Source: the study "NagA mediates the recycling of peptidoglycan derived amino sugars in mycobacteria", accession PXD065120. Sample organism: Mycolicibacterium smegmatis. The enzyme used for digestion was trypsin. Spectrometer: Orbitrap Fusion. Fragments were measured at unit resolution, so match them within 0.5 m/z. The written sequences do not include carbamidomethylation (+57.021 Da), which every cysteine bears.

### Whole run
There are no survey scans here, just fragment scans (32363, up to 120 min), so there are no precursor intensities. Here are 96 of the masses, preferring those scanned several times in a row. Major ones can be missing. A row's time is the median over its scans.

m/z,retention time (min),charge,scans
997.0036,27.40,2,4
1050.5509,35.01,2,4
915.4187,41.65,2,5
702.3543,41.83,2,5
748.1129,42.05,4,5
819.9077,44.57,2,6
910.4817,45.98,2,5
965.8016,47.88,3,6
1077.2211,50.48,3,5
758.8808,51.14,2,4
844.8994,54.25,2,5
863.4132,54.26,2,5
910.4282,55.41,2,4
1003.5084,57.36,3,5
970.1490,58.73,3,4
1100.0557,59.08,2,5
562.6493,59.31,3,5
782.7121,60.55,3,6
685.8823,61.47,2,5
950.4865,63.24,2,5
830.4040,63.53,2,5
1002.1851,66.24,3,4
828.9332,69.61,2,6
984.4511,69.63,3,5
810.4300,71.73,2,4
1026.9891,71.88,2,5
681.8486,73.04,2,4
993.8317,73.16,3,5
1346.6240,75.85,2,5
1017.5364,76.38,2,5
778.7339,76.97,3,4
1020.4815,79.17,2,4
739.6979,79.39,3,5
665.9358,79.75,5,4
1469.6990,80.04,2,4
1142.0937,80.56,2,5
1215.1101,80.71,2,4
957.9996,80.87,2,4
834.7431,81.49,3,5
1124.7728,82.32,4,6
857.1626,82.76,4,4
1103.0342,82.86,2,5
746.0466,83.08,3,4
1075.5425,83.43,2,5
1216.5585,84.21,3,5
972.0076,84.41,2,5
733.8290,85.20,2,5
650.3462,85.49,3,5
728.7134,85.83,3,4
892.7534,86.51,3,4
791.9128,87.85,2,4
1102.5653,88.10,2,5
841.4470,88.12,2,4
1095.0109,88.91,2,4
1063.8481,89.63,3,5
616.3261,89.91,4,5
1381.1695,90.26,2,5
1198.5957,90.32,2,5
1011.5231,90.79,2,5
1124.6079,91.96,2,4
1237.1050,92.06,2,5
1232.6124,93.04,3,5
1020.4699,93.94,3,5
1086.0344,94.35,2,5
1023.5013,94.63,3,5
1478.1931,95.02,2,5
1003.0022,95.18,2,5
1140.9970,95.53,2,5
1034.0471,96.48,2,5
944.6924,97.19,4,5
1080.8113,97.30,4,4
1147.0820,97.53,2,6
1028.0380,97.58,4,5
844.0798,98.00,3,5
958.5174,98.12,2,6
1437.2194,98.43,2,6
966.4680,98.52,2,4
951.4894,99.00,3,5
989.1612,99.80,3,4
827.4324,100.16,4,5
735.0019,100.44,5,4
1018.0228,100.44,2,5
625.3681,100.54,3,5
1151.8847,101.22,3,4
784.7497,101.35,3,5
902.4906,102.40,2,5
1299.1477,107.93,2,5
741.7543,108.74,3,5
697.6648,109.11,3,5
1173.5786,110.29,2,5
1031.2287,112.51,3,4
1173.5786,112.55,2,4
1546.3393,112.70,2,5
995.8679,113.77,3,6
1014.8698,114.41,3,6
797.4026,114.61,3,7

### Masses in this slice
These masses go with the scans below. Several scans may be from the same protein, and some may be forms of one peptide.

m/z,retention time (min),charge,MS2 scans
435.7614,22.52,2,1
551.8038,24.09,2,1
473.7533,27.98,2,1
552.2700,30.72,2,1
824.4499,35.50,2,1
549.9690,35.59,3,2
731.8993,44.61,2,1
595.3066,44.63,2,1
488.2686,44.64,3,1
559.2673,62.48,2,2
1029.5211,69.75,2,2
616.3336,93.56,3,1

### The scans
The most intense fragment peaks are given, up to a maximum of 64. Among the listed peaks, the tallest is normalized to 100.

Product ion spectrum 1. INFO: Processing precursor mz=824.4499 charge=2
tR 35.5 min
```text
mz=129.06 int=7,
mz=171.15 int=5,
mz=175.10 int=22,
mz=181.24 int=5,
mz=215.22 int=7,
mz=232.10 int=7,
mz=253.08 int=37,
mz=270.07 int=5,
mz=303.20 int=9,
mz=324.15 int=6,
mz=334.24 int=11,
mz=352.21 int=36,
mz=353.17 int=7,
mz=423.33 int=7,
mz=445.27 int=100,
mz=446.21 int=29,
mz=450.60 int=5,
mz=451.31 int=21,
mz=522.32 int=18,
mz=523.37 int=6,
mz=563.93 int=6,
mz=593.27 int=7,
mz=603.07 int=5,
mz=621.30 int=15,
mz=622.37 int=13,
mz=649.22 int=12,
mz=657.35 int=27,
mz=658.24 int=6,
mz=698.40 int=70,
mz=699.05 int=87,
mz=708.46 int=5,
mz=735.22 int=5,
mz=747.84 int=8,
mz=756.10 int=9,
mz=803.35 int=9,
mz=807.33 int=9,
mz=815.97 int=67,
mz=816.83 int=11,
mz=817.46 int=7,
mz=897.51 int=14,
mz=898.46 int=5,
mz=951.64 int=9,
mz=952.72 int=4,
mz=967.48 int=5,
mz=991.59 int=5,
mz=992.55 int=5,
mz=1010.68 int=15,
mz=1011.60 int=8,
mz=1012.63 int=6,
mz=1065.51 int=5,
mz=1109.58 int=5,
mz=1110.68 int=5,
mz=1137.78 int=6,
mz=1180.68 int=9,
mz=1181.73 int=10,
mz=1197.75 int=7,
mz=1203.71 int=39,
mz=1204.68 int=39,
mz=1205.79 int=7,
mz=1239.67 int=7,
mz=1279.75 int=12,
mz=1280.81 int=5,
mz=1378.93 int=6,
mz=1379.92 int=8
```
Top candidate: HDVVAVLTRPDAAAGR
Match confidence: 0.99
Peaks accounted for:
y1	175.10
y2-NH3	215.22
y2	232.10
b2	253.08
y3	303.20
a3	324.15
b3-H2O	334.24
b3	352.21
b3+i	353.17
a4	423.33
y5	445.27
y5+i	446.21
b4	451.31
b5	522.32
b5+i	523.37
y11^2	563.93
a6	593.27
b6	621.30
y13^2	649.22
y7	657.35
y7+i	658.24
y14^2	698.40
y15^2	756.10
b8-H2O	817.46
y9-NH3	897.51
y9-NH3+i	898.46
b9	991.59
y11-NH3	1109.58
y12-NH3	1180.68
y12	1197.75
b11	1203.71
y13-NH3	1279.75
y13-NH3+i	1280.81
y14-NH3	1378.93

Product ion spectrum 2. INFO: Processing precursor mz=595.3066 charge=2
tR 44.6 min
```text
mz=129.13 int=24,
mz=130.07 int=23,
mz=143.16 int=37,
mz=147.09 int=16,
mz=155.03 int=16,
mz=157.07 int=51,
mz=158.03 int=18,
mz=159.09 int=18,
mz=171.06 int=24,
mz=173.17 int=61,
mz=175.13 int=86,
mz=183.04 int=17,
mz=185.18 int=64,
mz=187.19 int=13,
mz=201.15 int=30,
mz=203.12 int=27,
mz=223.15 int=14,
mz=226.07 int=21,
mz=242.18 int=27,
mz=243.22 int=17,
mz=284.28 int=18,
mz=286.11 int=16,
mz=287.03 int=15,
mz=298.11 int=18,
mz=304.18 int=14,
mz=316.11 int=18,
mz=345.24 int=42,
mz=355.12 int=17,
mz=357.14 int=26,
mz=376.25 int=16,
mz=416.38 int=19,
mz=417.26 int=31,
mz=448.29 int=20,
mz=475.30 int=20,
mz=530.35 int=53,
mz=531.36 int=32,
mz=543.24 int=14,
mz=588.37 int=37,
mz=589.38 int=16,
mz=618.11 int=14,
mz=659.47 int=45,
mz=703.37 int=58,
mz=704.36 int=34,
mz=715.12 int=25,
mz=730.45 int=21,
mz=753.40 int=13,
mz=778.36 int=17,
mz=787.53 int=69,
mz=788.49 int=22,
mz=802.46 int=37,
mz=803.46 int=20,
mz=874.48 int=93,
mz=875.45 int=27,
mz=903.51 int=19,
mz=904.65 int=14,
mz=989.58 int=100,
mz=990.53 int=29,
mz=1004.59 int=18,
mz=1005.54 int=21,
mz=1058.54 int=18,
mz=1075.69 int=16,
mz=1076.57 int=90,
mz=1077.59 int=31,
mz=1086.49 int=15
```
Top candidate: LSDSGAELLER
Match confidence: 0.99
Peaks accounted for:
y1-H2O	157.07
a2	173.17
y1	175.13
b2	201.15
b3-H2O	298.11
y2	304.18
b3	316.11
y3	417.26
y4	530.35
y5	659.47
y6	730.45
y7	787.53
y7+i	788.49
y8	874.48
y8+i	875.45
y9	989.58
y9+i	990.53
y10-H2O	1058.54
y10	1076.57
y10+i	1077.59

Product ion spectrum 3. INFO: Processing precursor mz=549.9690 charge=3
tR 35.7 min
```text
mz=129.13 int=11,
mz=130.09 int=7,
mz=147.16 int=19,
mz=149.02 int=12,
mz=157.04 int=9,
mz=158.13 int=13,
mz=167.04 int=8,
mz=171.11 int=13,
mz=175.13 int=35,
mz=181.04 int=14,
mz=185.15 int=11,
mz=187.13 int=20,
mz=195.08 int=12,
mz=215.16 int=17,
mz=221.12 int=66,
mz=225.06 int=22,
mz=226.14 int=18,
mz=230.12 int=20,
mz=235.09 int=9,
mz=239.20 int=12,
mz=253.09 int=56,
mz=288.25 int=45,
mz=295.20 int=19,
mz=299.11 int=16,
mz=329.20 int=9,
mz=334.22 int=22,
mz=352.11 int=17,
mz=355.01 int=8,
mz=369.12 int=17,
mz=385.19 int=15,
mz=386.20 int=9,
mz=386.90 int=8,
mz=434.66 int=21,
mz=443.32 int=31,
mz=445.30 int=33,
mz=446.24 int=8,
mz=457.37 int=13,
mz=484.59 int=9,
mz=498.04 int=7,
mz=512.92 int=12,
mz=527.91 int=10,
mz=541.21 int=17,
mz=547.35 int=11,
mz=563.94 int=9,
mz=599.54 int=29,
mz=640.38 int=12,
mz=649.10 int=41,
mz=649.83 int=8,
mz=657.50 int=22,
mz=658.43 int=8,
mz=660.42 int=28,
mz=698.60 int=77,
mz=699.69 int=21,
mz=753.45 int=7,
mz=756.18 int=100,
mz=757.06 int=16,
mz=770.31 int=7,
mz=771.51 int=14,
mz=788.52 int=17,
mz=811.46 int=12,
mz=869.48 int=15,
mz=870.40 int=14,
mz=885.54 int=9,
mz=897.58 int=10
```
The same neutral mass as scan 1, at another charge and at about the same time. Shared peaks include that scan's b2, b3, y1, y5, y11^2, y13^2, y14^2 and y15^2.
Top candidate: HDVVAVLTRPDAAAGR
Match confidence: 0.99
Peaks accounted for:
y1-NH3	158.13
y1	175.13
y2-NH3	215.16
a2	225.06
b2-H2O	235.09
b2	253.09
y7^2	329.20
b3	352.11
y5	445.30
y5+i	446.24
y11^2	563.94
y12^2	599.54
y13^2	649.10
y14^2	698.60
y15^2	756.18

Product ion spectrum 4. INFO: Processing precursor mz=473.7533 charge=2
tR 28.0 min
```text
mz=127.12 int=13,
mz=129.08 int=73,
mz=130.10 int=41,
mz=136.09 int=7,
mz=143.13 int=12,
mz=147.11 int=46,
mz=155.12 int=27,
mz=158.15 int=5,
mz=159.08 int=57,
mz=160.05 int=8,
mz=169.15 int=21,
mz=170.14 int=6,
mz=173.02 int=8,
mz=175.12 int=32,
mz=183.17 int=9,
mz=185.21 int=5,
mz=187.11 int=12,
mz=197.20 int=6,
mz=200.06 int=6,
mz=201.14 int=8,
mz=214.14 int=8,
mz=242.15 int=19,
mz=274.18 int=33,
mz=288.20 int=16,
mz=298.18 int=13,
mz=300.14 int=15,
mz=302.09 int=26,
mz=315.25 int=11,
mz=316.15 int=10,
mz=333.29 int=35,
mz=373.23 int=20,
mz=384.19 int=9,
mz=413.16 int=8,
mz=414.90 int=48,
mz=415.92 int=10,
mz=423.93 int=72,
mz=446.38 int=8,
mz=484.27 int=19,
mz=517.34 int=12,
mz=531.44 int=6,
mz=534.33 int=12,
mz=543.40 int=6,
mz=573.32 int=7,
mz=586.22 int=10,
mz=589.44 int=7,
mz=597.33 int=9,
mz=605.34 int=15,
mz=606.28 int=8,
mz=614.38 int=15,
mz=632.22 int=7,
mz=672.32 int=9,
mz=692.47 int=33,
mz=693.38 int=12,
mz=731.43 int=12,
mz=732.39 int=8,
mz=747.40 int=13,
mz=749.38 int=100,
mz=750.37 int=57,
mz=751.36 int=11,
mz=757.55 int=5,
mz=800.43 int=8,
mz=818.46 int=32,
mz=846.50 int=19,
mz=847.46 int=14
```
Top candidate: KADDALWK
Match confidence: 0.99
Peaks accounted for:
y1-H2O	129.08
y1	147.11
W immonium	159.08
b2-NH3	183.17
b2	200.06
b3-NH3	298.18
b3	315.25
y2	333.29
b4-NH3	413.16
y3	446.38
b5-NH3	484.27
y4	517.34
b6-NH3	597.33
b6	614.38
y5	632.22
y6	747.40
y7	818.46

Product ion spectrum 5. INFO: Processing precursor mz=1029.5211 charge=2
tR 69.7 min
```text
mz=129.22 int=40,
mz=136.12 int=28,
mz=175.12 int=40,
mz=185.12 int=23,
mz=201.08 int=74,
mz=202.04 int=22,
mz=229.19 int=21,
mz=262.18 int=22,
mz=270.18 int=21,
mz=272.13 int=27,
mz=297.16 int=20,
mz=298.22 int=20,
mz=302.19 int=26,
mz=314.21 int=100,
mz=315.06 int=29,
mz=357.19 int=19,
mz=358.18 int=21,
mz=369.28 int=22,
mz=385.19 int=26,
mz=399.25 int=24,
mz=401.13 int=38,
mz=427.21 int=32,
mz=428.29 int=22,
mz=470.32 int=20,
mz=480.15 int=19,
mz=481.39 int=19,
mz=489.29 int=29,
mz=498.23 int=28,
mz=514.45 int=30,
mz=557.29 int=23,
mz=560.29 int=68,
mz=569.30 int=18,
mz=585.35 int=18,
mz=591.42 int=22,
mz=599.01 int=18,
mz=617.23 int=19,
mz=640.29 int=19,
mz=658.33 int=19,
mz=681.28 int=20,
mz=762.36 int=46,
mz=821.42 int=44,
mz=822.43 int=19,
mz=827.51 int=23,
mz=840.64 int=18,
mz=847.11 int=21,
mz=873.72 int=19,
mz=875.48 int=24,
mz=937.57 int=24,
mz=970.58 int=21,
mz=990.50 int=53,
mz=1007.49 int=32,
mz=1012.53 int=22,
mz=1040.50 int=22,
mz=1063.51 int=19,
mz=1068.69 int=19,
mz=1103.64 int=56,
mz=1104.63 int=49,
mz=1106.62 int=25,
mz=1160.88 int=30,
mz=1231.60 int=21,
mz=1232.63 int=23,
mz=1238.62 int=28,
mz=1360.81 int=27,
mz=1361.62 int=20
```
Top candidate: EALLAEAEKIDLSDNEAAR
Match confidence: 0.99
Peaks accounted for:
y1	175.12
b2	201.08
y2-NH3	229.19
b3	314.21
a4	399.25
b4	427.21
a5	470.32
b5	498.23
y5	560.29
y6-NH3	658.33
y7	762.36
b8	827.51
y8	875.48
b9-H2O	937.57
y9	990.50
b10	1068.69
y10	1103.64
y10+i	1104.63
y11	1231.60
y12	1360.81
y12+i	1361.62

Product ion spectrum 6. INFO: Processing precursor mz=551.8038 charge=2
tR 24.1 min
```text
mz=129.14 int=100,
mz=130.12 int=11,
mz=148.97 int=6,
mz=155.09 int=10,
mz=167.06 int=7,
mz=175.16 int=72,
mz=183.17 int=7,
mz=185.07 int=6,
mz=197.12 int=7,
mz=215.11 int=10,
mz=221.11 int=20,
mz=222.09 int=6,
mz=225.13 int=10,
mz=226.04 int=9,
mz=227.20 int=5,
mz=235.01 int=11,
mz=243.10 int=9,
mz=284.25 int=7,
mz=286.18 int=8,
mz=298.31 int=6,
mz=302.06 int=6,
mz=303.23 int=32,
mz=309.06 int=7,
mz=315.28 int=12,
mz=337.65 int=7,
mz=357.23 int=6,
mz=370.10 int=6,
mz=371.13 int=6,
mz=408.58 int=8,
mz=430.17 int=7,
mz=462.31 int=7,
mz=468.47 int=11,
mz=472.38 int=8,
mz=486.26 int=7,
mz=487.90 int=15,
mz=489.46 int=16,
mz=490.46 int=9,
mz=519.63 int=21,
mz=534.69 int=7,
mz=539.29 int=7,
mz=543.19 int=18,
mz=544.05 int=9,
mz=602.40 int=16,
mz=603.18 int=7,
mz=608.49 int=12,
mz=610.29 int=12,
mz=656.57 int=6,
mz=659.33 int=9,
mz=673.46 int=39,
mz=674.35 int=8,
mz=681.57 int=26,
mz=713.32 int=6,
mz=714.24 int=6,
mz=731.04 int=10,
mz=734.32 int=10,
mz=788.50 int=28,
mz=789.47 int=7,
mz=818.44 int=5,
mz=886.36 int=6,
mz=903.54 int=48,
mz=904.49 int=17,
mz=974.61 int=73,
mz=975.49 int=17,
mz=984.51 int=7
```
Compared with scan 4, the neutral mass is about 156.10 Da heavier. The peaks in common include that scan's b3. Shifted by that mass: scan 4's y1 to 303.23 (y2 here), y2 to 489.46 (y3 here), y3 to 602.40 (y4 here), y4 to 673.46 (y5 here), y5 to 788.50 (y6 here).
Top candidate: KADDALWKR
Match confidence: 0.99
Peaks accounted for:
y1	175.16
b2-NH3	183.17
y2-NH3	286.18
b3-NH3	298.31
y2	303.23
b3	315.28
b4	430.17
y3-NH3	472.38
y8^2	487.90
y3	489.46
prec-H2O^2	543.19
y4	602.40
y5	673.46
y5+i	674.35
y6	788.50
y6+i	789.47
y7	903.54
y7+i	904.49
y8	974.61
y8+i	975.49

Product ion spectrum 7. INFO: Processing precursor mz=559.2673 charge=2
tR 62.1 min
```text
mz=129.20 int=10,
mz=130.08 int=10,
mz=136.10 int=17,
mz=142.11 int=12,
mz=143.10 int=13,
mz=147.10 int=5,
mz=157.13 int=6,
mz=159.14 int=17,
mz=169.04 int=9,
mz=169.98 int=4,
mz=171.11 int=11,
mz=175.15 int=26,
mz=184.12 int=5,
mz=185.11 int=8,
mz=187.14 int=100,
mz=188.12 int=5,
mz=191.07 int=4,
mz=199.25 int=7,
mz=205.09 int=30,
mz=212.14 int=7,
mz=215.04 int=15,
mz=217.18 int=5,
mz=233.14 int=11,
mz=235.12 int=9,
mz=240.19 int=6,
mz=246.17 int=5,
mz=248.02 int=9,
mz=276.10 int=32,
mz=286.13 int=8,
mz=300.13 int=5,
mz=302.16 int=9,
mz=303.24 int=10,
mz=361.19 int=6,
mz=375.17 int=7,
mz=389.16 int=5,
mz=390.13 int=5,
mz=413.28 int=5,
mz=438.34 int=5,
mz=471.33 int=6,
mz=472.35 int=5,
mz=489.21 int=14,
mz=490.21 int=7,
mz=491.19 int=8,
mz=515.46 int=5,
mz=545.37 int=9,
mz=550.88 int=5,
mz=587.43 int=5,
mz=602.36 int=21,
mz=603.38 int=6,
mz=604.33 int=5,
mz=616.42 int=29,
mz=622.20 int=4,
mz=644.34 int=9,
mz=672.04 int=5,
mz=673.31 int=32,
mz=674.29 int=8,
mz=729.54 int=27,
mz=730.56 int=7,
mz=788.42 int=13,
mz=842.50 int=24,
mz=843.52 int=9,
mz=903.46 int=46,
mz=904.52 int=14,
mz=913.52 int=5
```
Top candidate: DVDDALWQR
Match confidence: 0.99
Peaks accounted for:
y1-H2O	157.13
W immonium	159.14
y1	175.15
a2	187.14
b2	215.04
y2-NH3	286.13
a3	302.16
y2	303.24
y3-H2O	471.33
y3	489.21
y4	602.36
y4+i	603.38
y5	673.31
y5+i	674.29
y6	788.42
y7	903.46
y7+i	904.52

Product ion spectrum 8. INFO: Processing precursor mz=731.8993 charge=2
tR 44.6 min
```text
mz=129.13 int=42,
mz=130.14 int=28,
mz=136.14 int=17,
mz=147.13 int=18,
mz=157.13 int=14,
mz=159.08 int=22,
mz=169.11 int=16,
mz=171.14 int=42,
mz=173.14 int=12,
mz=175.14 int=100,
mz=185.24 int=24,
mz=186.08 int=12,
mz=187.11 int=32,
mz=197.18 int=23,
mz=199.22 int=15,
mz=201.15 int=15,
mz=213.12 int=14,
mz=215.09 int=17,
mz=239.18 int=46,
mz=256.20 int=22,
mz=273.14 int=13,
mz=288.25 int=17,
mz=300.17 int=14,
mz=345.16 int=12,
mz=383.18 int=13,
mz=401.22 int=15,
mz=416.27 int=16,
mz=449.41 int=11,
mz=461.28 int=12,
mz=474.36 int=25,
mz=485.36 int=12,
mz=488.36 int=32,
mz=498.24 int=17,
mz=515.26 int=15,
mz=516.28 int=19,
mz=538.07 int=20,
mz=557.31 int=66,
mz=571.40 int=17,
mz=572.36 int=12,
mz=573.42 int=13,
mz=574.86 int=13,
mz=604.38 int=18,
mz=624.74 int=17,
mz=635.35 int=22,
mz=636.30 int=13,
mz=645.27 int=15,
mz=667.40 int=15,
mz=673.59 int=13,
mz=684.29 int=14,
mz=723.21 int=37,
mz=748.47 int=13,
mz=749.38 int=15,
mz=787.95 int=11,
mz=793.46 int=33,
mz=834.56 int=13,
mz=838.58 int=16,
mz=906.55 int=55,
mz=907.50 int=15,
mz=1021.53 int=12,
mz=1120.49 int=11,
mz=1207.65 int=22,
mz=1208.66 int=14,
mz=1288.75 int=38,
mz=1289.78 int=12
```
Top candidate: VRWDLPAHVVDR
Match confidence: 0.99
Peaks accounted for:
y1-H2O	157.13
W immonium	159.08
y1	175.14
b2-NH3	239.18
b2	256.20
y2-NH3	273.14
y4	488.36
b4	557.31
y10^2	604.38
prec-H2O^2	723.21
b6-H2O	749.38
y7	793.46
b7	838.58
y8	906.55
y8+i	907.50
y9	1021.53
y10	1207.65
y10+i	1208.66
b11	1288.75
b11+i	1289.78

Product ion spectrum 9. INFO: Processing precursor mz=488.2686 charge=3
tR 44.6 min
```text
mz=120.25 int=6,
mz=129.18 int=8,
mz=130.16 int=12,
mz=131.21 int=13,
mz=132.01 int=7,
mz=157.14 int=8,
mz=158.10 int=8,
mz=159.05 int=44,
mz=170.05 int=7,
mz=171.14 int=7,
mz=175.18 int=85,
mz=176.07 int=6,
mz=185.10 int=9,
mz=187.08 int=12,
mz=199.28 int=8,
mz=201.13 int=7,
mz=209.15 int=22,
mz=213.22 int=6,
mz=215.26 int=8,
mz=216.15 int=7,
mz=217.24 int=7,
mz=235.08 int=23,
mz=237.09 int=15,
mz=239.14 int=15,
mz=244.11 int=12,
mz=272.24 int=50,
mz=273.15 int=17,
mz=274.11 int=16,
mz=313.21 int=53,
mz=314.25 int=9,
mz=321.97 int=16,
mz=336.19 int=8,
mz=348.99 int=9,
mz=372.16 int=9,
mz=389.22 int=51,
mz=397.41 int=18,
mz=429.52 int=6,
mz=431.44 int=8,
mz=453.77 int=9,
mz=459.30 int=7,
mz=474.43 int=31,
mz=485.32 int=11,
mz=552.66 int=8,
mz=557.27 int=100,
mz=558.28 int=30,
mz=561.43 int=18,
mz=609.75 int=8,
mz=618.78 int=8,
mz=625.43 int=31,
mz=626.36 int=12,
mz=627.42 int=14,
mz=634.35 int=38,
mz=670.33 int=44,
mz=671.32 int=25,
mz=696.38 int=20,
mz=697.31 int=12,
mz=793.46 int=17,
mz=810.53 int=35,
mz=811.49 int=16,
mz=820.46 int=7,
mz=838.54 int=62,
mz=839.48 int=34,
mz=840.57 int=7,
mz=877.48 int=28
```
The same neutral mass as scan 8, at another charge and at about the same time. The peaks in common include scan 8's b4, b7, y1 and y7.
Top candidate: VRWDLPAHVVDR
Match confidence: 0.99
Peaks accounted for:
y1-H2O	157.14
y1-NH3	158.10
W immonium	159.05
y1	175.18
b2-NH3	239.14
y5^2	313.21
y6^2	348.99
y3-NH3	372.16
y3	389.22
y7^2	397.41
y8^2	453.77
b4	557.27
b4+i	558.28
y5	625.43
y5+i	626.36
b5	670.33
b5+i	671.32
y6	696.38
y6+i	697.31
y7	793.46
b7-H2O	820.46
b7	838.54
b7+i	839.48

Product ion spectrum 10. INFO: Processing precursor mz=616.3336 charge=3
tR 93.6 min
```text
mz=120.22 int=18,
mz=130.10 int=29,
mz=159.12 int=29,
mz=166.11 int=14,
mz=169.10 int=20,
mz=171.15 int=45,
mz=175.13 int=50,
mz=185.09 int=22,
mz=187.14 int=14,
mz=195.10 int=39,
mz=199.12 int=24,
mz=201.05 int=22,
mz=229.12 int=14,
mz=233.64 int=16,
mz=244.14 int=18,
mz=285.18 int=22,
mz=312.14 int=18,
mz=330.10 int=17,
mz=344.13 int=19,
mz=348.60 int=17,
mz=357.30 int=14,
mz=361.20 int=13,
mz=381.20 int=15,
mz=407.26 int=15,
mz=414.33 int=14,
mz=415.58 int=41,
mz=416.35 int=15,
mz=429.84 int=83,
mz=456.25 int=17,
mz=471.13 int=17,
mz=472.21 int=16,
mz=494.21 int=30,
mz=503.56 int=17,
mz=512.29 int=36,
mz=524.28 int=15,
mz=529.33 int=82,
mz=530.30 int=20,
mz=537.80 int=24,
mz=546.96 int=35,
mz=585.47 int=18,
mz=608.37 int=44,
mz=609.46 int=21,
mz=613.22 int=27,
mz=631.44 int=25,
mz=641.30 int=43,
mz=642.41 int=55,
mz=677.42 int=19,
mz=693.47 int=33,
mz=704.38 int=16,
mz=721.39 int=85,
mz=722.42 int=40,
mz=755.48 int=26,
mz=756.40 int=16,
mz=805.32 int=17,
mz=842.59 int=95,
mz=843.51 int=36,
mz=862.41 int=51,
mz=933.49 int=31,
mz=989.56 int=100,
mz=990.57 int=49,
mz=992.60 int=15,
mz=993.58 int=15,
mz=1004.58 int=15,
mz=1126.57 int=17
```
Top candidate: HGWINLHFSLLPAWR
Match confidence: 0.99
Peaks accounted for:
F immonium	120.22
W immonium	159.12
y1	175.13
b2	195.10
y2	361.20
b3	381.20
y3-H2O or y10^3	414.33
b7^2	429.84
b4	494.21
b8^2	503.56
y4-NH3	512.29
y4	529.33
y4+i	530.30
b9-H2O^2	537.80
b9^2	546.96
b5	608.37
b5+i	609.46
y5	642.41
y11^2	677.42
b6-NH3	704.38
b6	721.39
b6+i	722.42
y6	755.48
y6+i	756.40
y7	842.59
y7+i	843.51
y8	989.56
y8+i	990.57
y9	1126.57

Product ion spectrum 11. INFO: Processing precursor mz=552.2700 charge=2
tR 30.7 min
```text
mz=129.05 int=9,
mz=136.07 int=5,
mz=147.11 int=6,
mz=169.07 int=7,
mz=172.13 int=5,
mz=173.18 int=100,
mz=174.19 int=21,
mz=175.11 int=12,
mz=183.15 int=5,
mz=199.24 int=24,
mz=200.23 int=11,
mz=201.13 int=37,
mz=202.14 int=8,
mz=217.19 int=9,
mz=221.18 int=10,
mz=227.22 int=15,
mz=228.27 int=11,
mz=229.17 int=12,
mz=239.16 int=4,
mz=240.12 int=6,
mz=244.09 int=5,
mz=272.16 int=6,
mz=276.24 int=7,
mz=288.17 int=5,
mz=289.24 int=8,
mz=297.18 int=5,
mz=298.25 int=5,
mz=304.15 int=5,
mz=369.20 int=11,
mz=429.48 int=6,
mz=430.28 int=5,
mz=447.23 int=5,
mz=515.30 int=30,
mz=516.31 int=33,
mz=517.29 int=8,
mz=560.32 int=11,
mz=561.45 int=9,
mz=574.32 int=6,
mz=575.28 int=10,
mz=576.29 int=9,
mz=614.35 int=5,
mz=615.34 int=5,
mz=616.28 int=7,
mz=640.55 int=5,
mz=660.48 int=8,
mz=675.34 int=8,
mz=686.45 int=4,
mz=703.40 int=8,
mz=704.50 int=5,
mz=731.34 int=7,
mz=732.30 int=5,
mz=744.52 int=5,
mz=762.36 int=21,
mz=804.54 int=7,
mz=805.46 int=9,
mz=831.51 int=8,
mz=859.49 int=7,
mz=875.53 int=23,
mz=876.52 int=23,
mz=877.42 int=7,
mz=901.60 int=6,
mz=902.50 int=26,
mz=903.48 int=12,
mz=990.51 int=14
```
Relative to scan 5, this peptide measures about 954.50 Da lighter. The peaks in common include that scan's y1, y5, y7, y8 and y9.
Top candidate: IDLSDNEAAR
Match confidence: 0.99
Peaks accounted for:
y1	175.11
a2	201.13
b2	229.17
a5	516.31
y5	560.32
y6	675.34
y7	762.36
y8	875.53
y9	990.51

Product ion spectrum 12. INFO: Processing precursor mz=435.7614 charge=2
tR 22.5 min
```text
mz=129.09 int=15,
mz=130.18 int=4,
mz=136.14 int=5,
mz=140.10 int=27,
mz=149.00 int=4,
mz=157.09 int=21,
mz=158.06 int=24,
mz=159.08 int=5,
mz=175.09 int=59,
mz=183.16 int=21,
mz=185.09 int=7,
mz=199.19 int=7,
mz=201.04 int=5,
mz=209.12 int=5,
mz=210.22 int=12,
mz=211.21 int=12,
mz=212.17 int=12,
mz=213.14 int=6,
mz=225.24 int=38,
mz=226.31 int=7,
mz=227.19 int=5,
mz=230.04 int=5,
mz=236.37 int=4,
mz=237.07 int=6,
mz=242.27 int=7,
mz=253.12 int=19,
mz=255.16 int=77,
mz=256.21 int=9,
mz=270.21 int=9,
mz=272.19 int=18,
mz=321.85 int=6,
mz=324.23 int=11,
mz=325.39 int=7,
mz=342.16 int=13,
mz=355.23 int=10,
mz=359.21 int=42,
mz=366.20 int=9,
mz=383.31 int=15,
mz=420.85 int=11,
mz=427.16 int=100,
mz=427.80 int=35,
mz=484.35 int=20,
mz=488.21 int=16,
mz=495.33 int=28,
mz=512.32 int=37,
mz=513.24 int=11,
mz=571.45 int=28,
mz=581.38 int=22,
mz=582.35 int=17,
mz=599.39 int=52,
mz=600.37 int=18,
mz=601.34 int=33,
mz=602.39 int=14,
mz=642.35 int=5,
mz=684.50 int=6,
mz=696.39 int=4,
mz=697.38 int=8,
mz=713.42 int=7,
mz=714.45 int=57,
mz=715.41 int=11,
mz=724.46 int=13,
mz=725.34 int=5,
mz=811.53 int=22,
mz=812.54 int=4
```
Top candidate: RLIESPR
Match confidence: 0.99
Peaks accounted for:
a1	129.09
y1-H2O	157.09
y1-NH3	158.06
y1	175.09
a2	242.27
b2-NH3	253.12
y2-NH3	255.16
b2	270.21
y2	272.19
y3-NH3	342.16
a3	355.23
y3	359.21
b3-NH3	366.20
b3	383.31
prec-H2O^2	427.16
a4	484.35
y4	488.21
b4-NH3	495.33
b4	512.32
b4+i	513.24
b5-H2O	581.38
b5	599.39
b5+i	600.37
y5	601.34
y5+i	602.39
y6-NH3	697.38
y6	714.45
y6+i	715.41

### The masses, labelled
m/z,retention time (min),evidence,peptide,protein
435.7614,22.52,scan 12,RLIESPR,fmt
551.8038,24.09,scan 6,KADDALWKR,MSMEG_2731
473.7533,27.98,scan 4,KADDALWK,MSMEG_2731
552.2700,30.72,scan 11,IDLSDNEAAR,MSMEG_2731
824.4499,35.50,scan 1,HDVVAVLTRPDAAAGR,fmt
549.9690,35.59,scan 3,HDVVAVLTRPDAAAGR,fmt
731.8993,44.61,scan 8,VRWDLPAHVVDR,fmt
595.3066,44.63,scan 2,LSDSGAELLER,fmt
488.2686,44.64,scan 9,VRWDLPAHVVDR,fmt
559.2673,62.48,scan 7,DVDDALWQR,MSMEG_2731
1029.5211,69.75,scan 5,EALLAEAEKIDLSDNEAAR,MSMEG_2731
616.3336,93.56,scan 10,HGWINLHFSLLPAWR,fmt

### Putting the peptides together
- Scans 1, 2, 3, 8, 9, 10 and 12: 5 peptides of Methionyl-tRNA formyltransferase (fmt, A0QWU2). These scans cover residues 18-40, 102-116, 169-179 and 212-223 of its 312 residues.
- Scans 4, 5, 6, 7 and 11: 5 peptides of Uncharacterized protein MSMEG_2731/MSMEI_2664 (MSMEG_2731, A0QVX6). These scans cover residues 218-226, 295-303 and 334-352 of its 454 residues.